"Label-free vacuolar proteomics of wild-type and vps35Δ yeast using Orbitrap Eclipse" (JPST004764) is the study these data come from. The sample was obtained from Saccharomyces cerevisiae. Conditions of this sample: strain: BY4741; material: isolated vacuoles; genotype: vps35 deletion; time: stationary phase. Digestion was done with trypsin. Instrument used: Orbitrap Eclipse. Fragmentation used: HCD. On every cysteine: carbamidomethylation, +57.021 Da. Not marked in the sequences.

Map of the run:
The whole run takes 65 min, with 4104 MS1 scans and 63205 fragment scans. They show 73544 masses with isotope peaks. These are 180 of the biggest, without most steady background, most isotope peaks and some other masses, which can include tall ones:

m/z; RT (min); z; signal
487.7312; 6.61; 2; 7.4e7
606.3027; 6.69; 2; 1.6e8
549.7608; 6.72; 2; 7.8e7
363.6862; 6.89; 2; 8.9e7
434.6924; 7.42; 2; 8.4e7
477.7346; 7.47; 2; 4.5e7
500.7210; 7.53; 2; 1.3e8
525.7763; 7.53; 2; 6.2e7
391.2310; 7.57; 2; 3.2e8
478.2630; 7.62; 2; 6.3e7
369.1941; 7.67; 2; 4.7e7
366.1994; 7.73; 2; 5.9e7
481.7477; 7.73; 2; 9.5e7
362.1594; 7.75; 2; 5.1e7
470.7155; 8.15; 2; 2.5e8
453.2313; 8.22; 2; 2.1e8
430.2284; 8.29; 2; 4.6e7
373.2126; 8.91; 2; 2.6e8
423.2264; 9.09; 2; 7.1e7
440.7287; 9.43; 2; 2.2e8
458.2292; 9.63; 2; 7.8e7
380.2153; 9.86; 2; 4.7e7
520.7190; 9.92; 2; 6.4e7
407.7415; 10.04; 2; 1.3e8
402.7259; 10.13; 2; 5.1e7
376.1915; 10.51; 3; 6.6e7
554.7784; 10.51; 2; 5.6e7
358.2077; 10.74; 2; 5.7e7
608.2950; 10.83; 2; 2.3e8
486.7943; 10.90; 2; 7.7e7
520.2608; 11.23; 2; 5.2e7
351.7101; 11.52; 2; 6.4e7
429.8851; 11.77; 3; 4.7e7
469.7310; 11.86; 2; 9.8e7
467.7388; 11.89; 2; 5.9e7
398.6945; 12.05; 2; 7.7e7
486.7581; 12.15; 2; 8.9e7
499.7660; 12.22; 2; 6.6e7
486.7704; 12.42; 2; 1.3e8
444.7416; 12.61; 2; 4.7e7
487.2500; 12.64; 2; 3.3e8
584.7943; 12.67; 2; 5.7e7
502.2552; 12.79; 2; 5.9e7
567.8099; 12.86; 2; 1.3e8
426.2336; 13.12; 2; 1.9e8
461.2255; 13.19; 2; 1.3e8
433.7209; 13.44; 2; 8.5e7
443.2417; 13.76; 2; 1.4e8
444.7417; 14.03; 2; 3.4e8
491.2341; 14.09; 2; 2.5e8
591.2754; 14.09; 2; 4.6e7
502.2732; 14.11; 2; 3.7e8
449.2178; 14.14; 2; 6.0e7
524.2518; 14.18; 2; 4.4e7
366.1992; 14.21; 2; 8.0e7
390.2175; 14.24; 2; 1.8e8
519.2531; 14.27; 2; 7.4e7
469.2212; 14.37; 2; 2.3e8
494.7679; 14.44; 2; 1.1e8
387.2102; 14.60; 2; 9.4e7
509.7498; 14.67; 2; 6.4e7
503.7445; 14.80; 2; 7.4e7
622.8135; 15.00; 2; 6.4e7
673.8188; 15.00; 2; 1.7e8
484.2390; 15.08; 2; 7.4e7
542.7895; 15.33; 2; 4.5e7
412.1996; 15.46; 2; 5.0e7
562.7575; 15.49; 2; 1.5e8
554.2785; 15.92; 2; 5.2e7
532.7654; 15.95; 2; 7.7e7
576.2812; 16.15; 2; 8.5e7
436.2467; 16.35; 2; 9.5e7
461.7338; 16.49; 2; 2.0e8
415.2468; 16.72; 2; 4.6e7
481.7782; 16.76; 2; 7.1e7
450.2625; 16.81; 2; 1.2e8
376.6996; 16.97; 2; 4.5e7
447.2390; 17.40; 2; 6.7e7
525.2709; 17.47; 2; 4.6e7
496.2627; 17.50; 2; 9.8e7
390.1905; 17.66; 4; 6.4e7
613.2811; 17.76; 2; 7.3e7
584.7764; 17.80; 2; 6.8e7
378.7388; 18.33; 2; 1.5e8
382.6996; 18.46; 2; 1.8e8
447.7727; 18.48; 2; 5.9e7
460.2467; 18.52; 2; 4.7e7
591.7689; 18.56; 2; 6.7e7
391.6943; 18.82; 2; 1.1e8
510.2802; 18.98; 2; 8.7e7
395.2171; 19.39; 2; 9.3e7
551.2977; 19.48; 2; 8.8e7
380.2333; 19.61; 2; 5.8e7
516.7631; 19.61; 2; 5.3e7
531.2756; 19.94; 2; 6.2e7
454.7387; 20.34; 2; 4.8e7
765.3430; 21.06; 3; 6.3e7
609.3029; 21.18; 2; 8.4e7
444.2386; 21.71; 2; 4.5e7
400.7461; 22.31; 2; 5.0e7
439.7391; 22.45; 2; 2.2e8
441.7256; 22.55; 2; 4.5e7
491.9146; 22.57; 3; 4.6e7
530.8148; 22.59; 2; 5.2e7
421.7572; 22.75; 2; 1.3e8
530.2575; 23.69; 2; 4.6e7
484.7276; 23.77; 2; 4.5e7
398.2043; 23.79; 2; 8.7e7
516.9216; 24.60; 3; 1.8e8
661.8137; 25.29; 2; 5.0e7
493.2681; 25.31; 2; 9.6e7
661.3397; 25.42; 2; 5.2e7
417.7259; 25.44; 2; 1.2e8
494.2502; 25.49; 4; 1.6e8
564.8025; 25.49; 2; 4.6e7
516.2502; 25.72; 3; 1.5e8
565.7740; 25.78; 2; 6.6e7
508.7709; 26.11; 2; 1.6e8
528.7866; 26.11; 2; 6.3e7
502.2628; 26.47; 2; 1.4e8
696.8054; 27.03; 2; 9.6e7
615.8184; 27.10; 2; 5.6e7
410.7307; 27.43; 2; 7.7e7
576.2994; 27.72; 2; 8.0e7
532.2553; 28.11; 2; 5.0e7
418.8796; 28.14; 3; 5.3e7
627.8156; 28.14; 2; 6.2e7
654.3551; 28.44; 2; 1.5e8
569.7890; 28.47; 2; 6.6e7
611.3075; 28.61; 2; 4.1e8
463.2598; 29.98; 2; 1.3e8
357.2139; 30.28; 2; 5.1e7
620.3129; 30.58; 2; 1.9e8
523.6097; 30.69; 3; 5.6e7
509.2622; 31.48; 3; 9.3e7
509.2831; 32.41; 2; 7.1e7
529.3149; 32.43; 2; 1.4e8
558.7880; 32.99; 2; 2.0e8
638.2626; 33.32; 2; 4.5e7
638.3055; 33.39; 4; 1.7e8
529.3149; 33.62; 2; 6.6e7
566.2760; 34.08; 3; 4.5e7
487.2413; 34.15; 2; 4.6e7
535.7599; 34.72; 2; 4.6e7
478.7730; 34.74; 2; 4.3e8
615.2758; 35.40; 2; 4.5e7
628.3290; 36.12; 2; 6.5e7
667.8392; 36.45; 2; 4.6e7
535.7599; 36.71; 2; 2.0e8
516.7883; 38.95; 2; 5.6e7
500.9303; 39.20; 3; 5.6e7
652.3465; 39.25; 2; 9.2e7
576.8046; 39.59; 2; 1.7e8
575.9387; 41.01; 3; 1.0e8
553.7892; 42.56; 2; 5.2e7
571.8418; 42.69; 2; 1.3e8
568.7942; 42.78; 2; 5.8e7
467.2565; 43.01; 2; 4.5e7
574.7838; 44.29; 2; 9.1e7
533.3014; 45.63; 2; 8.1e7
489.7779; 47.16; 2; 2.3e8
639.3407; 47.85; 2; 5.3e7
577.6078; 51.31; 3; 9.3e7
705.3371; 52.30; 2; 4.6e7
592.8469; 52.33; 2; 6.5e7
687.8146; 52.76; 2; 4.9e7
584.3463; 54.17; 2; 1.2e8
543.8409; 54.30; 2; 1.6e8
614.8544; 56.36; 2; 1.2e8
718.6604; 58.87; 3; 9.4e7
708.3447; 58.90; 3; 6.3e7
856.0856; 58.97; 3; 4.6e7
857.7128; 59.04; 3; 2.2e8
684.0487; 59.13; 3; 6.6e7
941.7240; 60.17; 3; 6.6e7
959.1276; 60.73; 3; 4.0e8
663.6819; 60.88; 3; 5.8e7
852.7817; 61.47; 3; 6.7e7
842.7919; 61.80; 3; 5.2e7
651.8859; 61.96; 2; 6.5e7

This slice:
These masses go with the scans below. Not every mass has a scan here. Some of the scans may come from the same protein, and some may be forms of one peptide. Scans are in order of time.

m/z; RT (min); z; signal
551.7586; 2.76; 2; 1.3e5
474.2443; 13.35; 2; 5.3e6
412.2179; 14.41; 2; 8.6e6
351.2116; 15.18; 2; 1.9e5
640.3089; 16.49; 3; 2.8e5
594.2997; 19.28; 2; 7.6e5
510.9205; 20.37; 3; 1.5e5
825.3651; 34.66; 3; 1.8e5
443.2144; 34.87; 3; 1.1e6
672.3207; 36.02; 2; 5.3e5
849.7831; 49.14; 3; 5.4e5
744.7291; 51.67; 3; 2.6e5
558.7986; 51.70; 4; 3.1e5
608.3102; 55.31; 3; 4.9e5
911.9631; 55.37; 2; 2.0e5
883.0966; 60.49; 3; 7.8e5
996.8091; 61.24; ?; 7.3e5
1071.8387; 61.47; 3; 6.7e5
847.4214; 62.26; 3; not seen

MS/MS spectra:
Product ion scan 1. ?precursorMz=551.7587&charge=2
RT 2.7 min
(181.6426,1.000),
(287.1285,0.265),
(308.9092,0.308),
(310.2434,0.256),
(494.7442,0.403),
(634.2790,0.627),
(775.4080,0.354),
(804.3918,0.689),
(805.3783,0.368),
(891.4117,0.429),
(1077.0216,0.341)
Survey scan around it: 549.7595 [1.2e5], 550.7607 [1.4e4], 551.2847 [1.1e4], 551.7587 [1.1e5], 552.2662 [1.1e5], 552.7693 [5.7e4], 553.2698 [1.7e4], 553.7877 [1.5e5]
Candidates, best first:
* NPSGIGNDNSK (good, 90%)
Fragment ions:
mz,ion
494.7442,y10(2+)
634.2790,y6
804.3918,y8
891.4117,y9

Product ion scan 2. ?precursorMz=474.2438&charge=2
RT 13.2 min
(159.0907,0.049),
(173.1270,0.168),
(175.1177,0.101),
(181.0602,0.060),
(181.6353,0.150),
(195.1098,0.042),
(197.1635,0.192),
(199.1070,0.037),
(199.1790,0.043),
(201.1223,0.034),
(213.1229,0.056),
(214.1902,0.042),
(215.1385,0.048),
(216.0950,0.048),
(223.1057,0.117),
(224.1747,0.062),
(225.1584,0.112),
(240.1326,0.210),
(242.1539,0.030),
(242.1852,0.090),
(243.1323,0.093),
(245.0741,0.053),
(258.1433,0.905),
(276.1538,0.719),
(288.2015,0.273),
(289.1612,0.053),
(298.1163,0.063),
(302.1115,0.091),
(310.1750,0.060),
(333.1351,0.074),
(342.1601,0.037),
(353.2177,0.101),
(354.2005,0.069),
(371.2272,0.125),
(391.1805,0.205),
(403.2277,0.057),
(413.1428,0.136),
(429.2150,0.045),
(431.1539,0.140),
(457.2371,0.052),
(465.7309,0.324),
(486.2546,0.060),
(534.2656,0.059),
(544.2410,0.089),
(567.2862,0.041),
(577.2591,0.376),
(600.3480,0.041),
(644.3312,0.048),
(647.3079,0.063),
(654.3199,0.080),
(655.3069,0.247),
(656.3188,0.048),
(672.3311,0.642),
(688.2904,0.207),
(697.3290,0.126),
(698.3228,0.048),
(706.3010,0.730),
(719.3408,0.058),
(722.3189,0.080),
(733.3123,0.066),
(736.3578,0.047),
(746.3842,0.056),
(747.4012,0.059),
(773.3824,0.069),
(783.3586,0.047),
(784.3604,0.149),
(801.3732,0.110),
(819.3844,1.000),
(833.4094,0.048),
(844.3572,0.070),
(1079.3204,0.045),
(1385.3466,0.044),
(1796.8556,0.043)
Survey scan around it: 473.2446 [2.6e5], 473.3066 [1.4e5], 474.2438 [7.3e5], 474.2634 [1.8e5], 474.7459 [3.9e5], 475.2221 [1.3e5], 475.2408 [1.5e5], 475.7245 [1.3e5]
Candidates, best first:
* KLEWDEK (firm, 99%)
Fragment ions:
mz,ion
159.0907,imm W
214.1902,a2
215.1385,internal-LE-CO
224.1747,b2-H2O
225.1584,b2-NH3
242.1852,b2
243.1323,internal-LE
245.0741,internal-DE
258.1433,y2-H2O
276.1538,y2
302.1115,internal-WD
353.2177,b3-H2O
354.2005,b3-NH3
371.2272,b3
391.1805,y3
413.1428,internal-EWD-H2O
431.1539,internal-EWD
465.7309,parent-NH3(2+)
544.2410,internal-LEWD
577.2591,y4
654.3199,b5-H2O
655.3069,b5-NH3
672.3311,b5
688.2904,y5-H2O
706.3010,y5
773.3824,a6
783.3586,b6-H2O
801.3732,b6
819.3844,y6

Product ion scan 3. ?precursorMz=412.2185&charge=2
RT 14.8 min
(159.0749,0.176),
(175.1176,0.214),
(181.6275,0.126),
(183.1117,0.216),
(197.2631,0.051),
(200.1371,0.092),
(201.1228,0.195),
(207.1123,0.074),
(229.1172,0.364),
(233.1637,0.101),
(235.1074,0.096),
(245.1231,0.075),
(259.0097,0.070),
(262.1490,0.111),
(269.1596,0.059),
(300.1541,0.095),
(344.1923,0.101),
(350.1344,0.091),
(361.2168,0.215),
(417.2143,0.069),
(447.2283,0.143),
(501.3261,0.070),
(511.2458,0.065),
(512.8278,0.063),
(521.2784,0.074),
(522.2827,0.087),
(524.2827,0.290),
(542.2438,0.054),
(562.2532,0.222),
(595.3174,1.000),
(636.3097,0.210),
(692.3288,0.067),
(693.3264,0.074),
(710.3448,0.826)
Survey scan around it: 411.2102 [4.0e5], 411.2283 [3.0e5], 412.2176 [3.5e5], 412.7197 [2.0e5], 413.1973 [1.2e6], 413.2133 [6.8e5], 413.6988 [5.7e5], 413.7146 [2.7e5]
Candidates, best first:
* LDAYVSR (firm, 99%)
Fragment ions:
mz,ion
175.1176,y1
201.1228,a2
207.1123,internal-AY-CO
229.1172,b2
235.1074,internal-AY
245.1231,y2-NH3
262.1490,y2
300.1541,b3
344.1923,y3-NH3
350.1344,internal-DAY
361.2168,y3
524.2827,y4
595.3174,y5
692.3288,y6-H2O
693.3264,y6-NH3
710.3448,y6

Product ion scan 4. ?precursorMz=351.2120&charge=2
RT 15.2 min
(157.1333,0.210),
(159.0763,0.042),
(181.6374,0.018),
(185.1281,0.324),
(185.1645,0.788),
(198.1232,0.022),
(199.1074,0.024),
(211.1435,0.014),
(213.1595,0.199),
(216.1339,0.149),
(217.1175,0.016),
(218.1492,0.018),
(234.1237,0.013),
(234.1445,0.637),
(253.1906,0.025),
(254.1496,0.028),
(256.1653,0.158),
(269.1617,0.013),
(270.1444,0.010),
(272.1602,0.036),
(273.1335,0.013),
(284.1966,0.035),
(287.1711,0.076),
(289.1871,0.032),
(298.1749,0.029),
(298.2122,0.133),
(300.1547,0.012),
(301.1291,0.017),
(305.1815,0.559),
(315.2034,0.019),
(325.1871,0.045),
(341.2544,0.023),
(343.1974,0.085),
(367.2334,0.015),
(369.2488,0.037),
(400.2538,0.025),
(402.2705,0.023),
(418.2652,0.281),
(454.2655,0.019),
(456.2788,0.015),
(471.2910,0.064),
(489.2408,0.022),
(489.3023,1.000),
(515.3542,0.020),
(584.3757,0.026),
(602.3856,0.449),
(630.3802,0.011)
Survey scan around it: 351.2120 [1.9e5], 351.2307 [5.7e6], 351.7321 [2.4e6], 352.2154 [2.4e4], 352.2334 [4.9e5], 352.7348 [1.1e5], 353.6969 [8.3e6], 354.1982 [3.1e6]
Candidates, best first:
* ADLLAAK (good, 90%)
Fragment ions:
mz,ion
159.0763,a2
218.1492,y2
272.1602,a3
289.1871,y3
300.1547,b3
402.2705,y4
515.3542,y5
630.3802,y6

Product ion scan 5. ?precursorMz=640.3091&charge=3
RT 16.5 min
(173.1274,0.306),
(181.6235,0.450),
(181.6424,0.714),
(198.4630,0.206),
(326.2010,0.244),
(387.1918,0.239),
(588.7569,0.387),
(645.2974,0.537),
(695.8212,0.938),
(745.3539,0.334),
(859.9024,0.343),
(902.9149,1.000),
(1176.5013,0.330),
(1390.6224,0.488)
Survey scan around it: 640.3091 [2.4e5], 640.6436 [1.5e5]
Candidates, best first:
* ISNNVTLDENEEQERK picked at isotope +1 (good, 90%)
Fragment ions:
mz,ion
173.1274,a2
588.7569,y9(2+)
645.2974,y10(2+)
695.8212,y11(2+)
745.3539,y12(2+)
902.9149,y15(2+)
1176.5013,y9
1390.6224,y11

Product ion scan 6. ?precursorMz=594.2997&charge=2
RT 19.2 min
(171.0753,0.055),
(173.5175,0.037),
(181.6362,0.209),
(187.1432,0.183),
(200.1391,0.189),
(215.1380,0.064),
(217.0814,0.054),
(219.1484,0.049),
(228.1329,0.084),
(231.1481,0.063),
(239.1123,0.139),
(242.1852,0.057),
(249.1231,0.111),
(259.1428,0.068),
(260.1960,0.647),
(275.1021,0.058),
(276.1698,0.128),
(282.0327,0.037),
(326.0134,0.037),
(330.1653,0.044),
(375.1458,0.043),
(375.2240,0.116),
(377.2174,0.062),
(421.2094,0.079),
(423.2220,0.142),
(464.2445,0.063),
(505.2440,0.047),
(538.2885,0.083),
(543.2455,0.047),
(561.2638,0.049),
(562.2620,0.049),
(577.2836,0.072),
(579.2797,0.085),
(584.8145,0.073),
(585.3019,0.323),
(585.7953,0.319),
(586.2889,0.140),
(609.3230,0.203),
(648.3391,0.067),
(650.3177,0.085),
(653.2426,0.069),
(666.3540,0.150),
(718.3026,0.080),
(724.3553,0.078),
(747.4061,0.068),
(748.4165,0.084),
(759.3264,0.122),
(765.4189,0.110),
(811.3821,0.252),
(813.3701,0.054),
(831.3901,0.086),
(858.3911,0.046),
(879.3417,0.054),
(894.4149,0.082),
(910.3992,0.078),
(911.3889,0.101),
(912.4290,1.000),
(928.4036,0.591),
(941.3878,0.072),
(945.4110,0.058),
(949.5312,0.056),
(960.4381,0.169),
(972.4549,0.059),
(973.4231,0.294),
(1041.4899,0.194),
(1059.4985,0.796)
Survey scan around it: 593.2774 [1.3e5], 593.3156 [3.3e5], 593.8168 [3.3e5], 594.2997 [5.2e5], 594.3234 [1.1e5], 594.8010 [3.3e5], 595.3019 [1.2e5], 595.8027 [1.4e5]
Candidates, best first:
* KFTSDAYDLK (firm, 99%)
Fragment ions:
mz,ion
242.1852,y2-H2O
249.1231,internal-FT
259.1428,b2-NH3
260.1960,y2
276.1698,b2
375.2240,y3
377.2174,b3
464.2445,b4
538.2885,y4
561.2638,b5-H2O
579.2797,b5
585.3019,parent-H2O(2+)
609.3230,y5
650.3177,b6
724.3553,y6
811.3821,y7
813.3701,b7
894.4149,y8-H2O
910.3992,b8-H2O
911.3889,b8-NH3
912.4290,y8
928.4036,b8
1041.4899,b9
1059.4985,y9

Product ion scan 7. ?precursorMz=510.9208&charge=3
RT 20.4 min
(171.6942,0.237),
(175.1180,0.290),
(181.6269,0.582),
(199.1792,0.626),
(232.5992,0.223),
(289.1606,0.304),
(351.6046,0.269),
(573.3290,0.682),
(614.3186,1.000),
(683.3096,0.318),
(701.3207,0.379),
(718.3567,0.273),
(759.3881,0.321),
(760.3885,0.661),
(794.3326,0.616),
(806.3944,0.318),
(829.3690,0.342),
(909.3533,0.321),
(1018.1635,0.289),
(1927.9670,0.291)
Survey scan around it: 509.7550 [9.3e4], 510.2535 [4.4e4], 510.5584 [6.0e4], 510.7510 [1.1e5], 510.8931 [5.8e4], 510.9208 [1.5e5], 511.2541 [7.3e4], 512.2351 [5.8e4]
Candidates, best first:
* RVDQDSAGEGLIDR (good, 90%)
Fragment ions:
mz,ion
175.1180,y1
573.3290,y5
683.3096,b6-H2O
701.3207,b6
759.3881,y7
829.3690,b8

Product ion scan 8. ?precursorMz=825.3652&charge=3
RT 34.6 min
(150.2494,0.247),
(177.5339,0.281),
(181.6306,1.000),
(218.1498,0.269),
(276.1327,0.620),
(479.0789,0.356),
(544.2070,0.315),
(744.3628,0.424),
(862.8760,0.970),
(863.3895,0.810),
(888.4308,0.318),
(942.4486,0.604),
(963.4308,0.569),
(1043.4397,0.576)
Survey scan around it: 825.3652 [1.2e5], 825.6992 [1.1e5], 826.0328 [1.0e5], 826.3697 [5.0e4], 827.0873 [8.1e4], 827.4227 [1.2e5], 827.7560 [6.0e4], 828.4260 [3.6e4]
Candidates, best first:
* FGALCSNPSCPFGHPTPANEDAK (good, 90%)
Fragment ions:
mz,ion
218.1498,y2
276.1327,b3
744.3628,y7
862.8760,y16(2+)
942.4486,y9
963.4308,y18(2+)
1043.4397,y19(2+)

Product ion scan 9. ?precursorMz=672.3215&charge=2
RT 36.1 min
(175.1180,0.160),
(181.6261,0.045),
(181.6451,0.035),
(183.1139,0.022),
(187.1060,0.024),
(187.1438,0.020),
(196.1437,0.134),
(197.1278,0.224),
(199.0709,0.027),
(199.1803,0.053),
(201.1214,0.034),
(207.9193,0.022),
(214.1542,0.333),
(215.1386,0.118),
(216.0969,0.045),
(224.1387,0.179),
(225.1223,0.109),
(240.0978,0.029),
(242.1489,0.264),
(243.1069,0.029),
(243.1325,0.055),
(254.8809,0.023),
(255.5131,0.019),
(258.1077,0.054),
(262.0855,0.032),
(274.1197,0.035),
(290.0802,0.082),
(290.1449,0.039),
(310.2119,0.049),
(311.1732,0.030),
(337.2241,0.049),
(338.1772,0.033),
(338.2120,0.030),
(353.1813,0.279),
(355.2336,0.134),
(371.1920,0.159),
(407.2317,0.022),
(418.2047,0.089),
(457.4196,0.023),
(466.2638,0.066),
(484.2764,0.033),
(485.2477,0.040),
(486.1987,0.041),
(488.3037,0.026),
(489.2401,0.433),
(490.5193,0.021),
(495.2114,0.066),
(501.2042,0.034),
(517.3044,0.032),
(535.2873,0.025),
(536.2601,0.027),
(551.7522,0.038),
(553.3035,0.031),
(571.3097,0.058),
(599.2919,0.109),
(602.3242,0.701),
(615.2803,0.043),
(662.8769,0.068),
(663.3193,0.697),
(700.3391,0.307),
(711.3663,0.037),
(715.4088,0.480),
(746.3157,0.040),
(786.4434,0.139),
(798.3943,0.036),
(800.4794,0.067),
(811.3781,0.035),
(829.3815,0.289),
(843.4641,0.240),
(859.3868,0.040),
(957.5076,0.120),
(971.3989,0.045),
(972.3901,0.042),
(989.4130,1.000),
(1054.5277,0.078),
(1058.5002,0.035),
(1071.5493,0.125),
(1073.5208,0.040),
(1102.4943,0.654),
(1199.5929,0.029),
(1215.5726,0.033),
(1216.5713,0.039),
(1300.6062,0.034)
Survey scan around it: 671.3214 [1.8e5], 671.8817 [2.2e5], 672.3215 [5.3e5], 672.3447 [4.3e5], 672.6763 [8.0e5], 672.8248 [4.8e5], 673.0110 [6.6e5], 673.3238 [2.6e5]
Candidates, best first:
* QLICETNFYR (firm, 99%)
Fragment ions:
mz,ion
175.1180,y1
214.1542,a2
216.0969,internal-TN
224.1387,b2-H2O
225.1223,b2-NH3
242.1489,b2
262.0855,internal-CE-CO
274.1197,internal-IC
290.0802,internal-CE
337.2241,b3-H2O
338.1772,y2
355.2336,b3
485.2477,y3
486.1987,y7-H2O(2+)
495.2114,y7(2+)
551.7522,y8(2+)
599.2919,y4
663.3193,parent-H2O(2+)
700.3391,y5
811.3781,y6-H2O
829.3815,y6
859.3868,b7
971.3989,y7-H2O
972.3901,y7-NH3
989.4130,y7
1102.4943,y8
1215.5726,y9
1216.5713,y9 M+1
Looks chimeric with: ELQLSSASQNNGAIIAQDR, 3+, precursor 672.34. Ions: b2 243.1325, y2 290.1449, b3 371.1920, y3 418.2047, b4 484.2764, y4 489.2401, b5 571.3097, y5 602.3242, y6 715.4088, y7 786.4434, y8 843.4641, y9 957.5076, b10 1058.5002, y10 1071.5493, b13 1300.6062

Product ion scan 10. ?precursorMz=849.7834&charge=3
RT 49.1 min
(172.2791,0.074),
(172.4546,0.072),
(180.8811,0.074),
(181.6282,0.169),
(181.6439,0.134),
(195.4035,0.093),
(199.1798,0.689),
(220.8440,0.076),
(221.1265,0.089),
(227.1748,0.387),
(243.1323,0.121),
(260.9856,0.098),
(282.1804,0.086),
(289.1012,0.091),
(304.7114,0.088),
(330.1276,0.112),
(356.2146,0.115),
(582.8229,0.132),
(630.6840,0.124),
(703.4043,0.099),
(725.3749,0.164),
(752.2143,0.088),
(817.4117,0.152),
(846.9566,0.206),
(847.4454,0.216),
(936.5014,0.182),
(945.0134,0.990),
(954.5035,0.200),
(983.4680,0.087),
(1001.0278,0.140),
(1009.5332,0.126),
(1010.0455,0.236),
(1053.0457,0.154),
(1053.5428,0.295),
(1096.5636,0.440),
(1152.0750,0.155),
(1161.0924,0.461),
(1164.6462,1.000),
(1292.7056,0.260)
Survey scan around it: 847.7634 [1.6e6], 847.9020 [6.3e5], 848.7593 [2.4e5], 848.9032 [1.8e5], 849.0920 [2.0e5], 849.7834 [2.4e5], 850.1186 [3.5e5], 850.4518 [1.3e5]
Candidates, best first:
* LLESSEPVSEALQPIHNQLSTVR (good, 90%)
Fragment ions:
mz,ion
199.1798,a2
227.1748,b2
243.1323,internal-LE
356.2146,b3
582.8229,y10(2+)
703.4043,y6
846.9566,y15(2+)
936.5014,y8-H2O
945.0134,y17(2+)
954.5035,y8
1001.0278,y18-NH3(2+)
1009.5332,y18(2+)
1053.0457,y19(2+)
1053.5428,y19(2+) M+1
1096.5636,y20(2+)
1152.0750,y21-H2O(2+)
1161.0924,y21(2+)
1164.6462,y10
1292.7056,y11

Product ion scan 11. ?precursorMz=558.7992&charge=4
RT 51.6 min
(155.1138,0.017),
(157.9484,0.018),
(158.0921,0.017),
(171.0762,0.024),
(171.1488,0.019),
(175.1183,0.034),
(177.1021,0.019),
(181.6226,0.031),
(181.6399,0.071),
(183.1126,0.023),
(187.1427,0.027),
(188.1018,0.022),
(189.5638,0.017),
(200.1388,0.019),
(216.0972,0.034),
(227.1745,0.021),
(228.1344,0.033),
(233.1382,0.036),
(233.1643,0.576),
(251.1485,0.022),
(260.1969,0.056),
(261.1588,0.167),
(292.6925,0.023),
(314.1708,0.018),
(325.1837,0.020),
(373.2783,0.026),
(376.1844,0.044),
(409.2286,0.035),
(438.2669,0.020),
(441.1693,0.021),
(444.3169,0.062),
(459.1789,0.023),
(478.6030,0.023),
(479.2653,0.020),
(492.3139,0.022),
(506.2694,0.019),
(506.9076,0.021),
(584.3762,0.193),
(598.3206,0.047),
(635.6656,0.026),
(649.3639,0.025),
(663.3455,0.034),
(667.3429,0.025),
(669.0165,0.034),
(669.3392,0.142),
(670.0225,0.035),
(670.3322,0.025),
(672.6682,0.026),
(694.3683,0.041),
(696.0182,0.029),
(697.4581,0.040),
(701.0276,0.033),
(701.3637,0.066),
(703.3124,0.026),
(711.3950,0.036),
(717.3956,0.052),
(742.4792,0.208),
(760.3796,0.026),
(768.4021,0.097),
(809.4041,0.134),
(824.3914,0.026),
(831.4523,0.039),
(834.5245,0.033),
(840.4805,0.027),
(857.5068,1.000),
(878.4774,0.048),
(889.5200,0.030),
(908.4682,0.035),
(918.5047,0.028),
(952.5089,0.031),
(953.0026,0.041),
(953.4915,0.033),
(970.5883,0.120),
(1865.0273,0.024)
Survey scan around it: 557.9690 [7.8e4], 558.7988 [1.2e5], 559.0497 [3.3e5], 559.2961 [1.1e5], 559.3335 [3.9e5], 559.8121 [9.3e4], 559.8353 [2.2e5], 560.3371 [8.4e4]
Candidates, best first:
* INTNQDIHLDSFHLPLNLK (good, 90%)
Fragment ions:
mz,ion
200.1388,a2
228.1344,b2
260.1969,y2
292.6925,y5(2+)
478.6030,y12(3+)
584.3762,y5
669.0165,y17(3+)
696.0182,b18(3+)
697.4581,y6
717.3956,y12(2+)
831.4523,y14(2+)
834.5245,y7
952.5089,y16(2+)
953.0026,y16(2+) M+1

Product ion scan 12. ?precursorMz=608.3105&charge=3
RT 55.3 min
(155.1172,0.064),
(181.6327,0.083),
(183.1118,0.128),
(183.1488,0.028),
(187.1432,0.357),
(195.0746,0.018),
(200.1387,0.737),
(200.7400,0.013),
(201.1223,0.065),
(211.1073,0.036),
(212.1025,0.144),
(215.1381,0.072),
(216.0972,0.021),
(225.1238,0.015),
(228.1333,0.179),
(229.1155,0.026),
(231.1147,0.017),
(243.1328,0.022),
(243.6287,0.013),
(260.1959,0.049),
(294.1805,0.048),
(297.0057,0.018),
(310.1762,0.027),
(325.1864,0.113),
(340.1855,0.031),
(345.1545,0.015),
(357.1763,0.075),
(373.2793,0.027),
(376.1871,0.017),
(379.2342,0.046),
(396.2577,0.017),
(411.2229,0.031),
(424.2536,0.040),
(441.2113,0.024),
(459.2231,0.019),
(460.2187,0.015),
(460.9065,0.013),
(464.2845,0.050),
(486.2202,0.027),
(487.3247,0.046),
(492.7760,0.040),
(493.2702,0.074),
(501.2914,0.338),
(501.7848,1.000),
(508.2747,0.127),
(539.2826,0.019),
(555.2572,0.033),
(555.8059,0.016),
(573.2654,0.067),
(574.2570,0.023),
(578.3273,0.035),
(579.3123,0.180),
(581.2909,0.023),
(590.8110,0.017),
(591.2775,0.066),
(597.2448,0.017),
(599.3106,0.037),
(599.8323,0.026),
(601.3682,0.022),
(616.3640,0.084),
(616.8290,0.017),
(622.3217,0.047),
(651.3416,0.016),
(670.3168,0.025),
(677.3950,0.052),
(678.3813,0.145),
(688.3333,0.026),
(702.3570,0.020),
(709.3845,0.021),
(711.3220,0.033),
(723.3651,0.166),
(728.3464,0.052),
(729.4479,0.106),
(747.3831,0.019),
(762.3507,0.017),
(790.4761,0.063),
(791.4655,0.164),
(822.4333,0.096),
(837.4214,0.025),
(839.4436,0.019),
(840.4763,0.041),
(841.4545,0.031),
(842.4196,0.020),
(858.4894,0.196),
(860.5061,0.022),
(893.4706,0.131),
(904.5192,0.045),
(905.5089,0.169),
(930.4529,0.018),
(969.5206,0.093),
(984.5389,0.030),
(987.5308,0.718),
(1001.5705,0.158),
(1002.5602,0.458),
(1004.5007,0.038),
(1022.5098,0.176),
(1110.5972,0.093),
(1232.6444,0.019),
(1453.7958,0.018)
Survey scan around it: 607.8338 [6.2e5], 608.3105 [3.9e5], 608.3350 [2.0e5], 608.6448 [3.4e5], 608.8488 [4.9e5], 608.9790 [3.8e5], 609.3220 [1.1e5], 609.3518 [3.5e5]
Candidates, best first:
* EVFTNPLEAVTNPTYK (good, 90%)
Fragment ions:
mz,ion
201.1223,a2
211.1073,b2-H2O
229.1155,b2
310.1762,y2
376.1871,b3
411.2229,y3
459.2231,b4-H2O
508.2747,y4
573.2654,b5-H2O
574.2570,b5-NH3
591.2775,b5
616.8290,y11(2+)
622.3217,y5
670.3168,b6-H2O
688.3333,b6
723.3651,y6
822.4333,y7
893.4706,y8
930.4529,b8
1004.5007,y9-H2O
1022.5098,y9
1232.6444,y11
Looks chimeric with: NIEELENLLK, 2+, precursor 607.83. Ions: b2 228.1333, y2 260.1959, b3 357.1763, y3 373.2793, b4 486.2202, y4 487.3247, y5 616.3640, b6 728.3464, y6 729.4479, y7 858.4894, y8 987.5308

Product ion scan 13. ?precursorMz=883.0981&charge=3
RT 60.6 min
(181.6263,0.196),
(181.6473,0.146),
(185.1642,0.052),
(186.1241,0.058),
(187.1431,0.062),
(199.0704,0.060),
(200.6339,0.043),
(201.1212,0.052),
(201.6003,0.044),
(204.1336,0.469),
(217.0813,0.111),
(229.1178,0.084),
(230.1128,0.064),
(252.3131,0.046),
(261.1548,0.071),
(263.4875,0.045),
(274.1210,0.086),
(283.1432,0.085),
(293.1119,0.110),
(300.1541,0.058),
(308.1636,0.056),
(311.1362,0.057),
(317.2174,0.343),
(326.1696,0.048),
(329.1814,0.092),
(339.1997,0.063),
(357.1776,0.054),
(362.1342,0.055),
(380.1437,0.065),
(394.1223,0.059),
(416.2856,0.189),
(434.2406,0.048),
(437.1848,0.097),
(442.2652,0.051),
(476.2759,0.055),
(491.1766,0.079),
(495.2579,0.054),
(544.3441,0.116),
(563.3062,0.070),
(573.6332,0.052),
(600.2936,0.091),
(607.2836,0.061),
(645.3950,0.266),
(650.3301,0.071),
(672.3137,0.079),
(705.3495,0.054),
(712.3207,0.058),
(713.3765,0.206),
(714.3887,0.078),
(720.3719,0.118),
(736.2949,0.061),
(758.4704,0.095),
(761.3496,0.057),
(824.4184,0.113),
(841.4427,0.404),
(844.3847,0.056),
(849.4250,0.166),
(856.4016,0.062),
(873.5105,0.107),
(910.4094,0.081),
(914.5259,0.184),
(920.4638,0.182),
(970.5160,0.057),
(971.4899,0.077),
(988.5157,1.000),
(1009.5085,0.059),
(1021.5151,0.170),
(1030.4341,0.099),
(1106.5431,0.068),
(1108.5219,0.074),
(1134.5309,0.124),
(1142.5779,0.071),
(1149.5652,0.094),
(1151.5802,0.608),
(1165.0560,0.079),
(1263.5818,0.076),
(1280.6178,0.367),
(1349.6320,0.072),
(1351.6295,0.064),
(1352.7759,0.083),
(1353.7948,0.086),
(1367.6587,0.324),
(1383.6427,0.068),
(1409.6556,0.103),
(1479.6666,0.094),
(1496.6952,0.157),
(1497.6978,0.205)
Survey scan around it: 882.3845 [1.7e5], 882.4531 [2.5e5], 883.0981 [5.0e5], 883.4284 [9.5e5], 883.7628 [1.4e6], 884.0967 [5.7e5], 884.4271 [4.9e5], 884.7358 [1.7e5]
Candidates, best first:
* KIENDLQFYESEYDDLTQVIGK (firm, 99%)
Fragment ions:
mz,ion
186.1241,y2-H2O
199.0704,internal-ES-H2O
204.1336,y2
217.0813,internal-ES
229.1178,internal-DL
230.1128,internal-TQ
293.1119,internal-YE
317.2174,y3
329.1814,internal-TQV
357.1776,internal-IEN
362.1342,internal-YES-H2O
380.1437,internal-YES
394.1223,internal-YDD
416.2856,y4
442.2652,internal-LTQV
544.3441,y5
600.2936,b5
645.3950,y6
713.3765,b6
758.4704,y7
824.4184,b7-NH3
841.4427,b7
873.5105,y8
970.5160,b8-H2O
971.4899,b8-NH3
988.5157,b8
1134.5309,b9-NH3
1151.5802,b9
1263.5818,b10-NH3
1280.6178,b10
1349.6320,b11-H2O
1367.6587,b11
1479.6666,b12-NH3
1496.6952,b12
1497.6978,b12 M+1

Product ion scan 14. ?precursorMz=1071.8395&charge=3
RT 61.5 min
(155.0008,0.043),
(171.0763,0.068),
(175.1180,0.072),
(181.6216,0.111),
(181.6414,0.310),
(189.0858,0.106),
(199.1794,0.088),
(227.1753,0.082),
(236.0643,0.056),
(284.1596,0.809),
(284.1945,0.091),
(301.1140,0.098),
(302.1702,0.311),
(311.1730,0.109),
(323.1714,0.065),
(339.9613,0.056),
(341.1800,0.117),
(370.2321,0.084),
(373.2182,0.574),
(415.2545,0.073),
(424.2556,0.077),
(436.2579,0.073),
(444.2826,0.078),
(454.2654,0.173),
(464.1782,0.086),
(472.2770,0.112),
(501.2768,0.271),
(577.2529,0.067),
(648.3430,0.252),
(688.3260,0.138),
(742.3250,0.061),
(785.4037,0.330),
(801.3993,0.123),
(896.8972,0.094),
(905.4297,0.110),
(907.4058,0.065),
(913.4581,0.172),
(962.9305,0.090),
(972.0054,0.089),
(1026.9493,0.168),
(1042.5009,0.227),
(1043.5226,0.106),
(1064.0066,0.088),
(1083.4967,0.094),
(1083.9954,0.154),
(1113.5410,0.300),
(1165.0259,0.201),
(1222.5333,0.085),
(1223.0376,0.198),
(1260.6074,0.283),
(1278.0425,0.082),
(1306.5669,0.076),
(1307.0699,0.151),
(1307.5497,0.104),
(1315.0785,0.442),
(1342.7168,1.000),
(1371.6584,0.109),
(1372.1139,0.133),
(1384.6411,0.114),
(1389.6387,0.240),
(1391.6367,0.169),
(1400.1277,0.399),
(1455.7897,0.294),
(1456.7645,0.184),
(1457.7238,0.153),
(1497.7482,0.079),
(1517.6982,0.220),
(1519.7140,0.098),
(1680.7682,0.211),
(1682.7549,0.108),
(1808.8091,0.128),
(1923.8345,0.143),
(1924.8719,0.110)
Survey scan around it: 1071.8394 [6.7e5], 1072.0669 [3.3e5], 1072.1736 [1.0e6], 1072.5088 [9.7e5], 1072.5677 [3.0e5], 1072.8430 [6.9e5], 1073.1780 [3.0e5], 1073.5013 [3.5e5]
Candidates, best first:
* STLLGLGQDYLEDQYQEFAEQHFQPTR (firm, 99%)
Fragment ions:
mz,ion
171.0763,b2-H2O
175.1180,y1
189.0858,b2
199.1794,internal-LL-CO
227.1753,internal-LL
284.1596,b3-H2O
284.1945,internal-LLG
301.1140,internal-GQD
302.1702,b3
373.2182,y3
415.2545,b4
444.2826,a5
454.2654,b5-H2O
464.1782,internal-GQDY
472.2770,b5
501.2768,y4
648.3430,y5
785.4037,y6
913.4581,y7
1026.9493,y16(2+)
1042.5009,y8
1083.4967,y17(2+)
1083.9954,y17(2+) M+1
1113.5410,y9
1165.0259,y18(2+)
1222.5333,y19(2+)
1223.0376,y19(2+) M+1
1260.6074,y10
1278.0425,y20-NH3(2+)
1306.5669,y21-NH3(2+)
1307.0699,y21-NH3(2+) M+1
1315.0785,y21(2+)
1389.6387,y11
1400.1277,y23(2+)
1517.6982,y12
1680.7682,y13
1808.8091,y14
1923.8345,y15

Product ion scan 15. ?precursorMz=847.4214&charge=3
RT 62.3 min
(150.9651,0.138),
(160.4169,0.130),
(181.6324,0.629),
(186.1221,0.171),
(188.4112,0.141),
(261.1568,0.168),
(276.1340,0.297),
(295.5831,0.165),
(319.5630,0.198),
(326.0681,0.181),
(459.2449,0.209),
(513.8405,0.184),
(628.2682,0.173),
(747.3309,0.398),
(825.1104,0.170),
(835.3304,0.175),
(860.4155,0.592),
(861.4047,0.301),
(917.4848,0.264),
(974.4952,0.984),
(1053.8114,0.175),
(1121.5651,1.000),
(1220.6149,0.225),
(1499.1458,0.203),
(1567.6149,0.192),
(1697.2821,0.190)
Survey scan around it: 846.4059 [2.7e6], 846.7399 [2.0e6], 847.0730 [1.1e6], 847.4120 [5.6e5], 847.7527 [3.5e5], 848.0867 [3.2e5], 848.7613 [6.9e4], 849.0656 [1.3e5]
Candidates, best first:
* SKDDMGLIFQANVFGPYYFISK (good, 90%)
Fragment ions:
mz,ion
261.1568,internal-IF
276.1340,internal-FQ
459.2449,y7(2+)
747.3309,b7
860.4155,b8
917.4848,y7
974.4952,y8
1121.5651,y9

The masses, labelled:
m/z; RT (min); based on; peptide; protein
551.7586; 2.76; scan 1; NPSGIGNDNSK; YPK2
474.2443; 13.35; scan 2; KLEWDEK; ERG27
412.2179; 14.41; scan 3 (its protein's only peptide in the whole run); LDAYVSR; PER33 (rests on one peptide)
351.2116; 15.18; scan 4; ADLLAAK; NAB2
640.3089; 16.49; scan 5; ISNNVTLDENEEQERK picked at isotope +1; SKO1
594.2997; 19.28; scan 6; KFTSDAYDLK; VOA1
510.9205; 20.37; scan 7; RVDQDSAGEGLIDR; YPK2
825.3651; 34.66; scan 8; FGALCSNPSCPFGHPTPANEDAK; NAB2
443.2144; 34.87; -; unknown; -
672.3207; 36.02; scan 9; QLICETNFYR; SKO1
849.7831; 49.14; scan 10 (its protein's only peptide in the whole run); LLESSEPVSEALQPIHNQLSTVR; CUB1 (rests on one peptide)
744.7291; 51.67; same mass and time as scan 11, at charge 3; INTNQDIHLDSFHLPLNLK; YPK2
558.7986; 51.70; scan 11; INTNQDIHLDSFHLPLNLK; YPK2
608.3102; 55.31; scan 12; EVFTNPLEAVTNPTYK; ERG27
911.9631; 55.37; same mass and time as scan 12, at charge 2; EVFTNPLEAVTNPTYK; ERG27
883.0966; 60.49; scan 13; KIENDLQFYESEYDDLTQVIGK; SKO1
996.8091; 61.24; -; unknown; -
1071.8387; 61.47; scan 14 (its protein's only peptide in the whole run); STLLGLGQDYLEDQYQEFAEQHFQPTR; YLR326W (rests on one peptide)
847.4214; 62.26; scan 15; SKDDMGLIFQANVFGPYYFISK; ERG27

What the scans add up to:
- Scans 1, 7 and 11: 3 peptides of Serine/threonine-protein kinase YPK2/YKR2 (YPK2, P18961). These scans cover residues 84-94, 171-184 and 283-301 of its 677 residues.
- Scans 2, 12 and 15: 3 peptides of 3-keto-steroid reductase ERG27 (ERG27, Q12452). These scans cover residues 119-134, 142-163 and 329-335 of its 347 residues.
- Scans 4 and 8: 2 peptides of Nuclear polyadenylated RNA-binding protein NAB2 (NAB2, P32505). These scans cover residues 323-329 and 342-364 of its 525 residues.
- Scans 5, 9 and 13: 3 peptides of CRE-binding bZIP protein SKO1 (SKO1, Q02100). These scans cover residues 416-431, 456-477 and 533-542 of its 647 residues.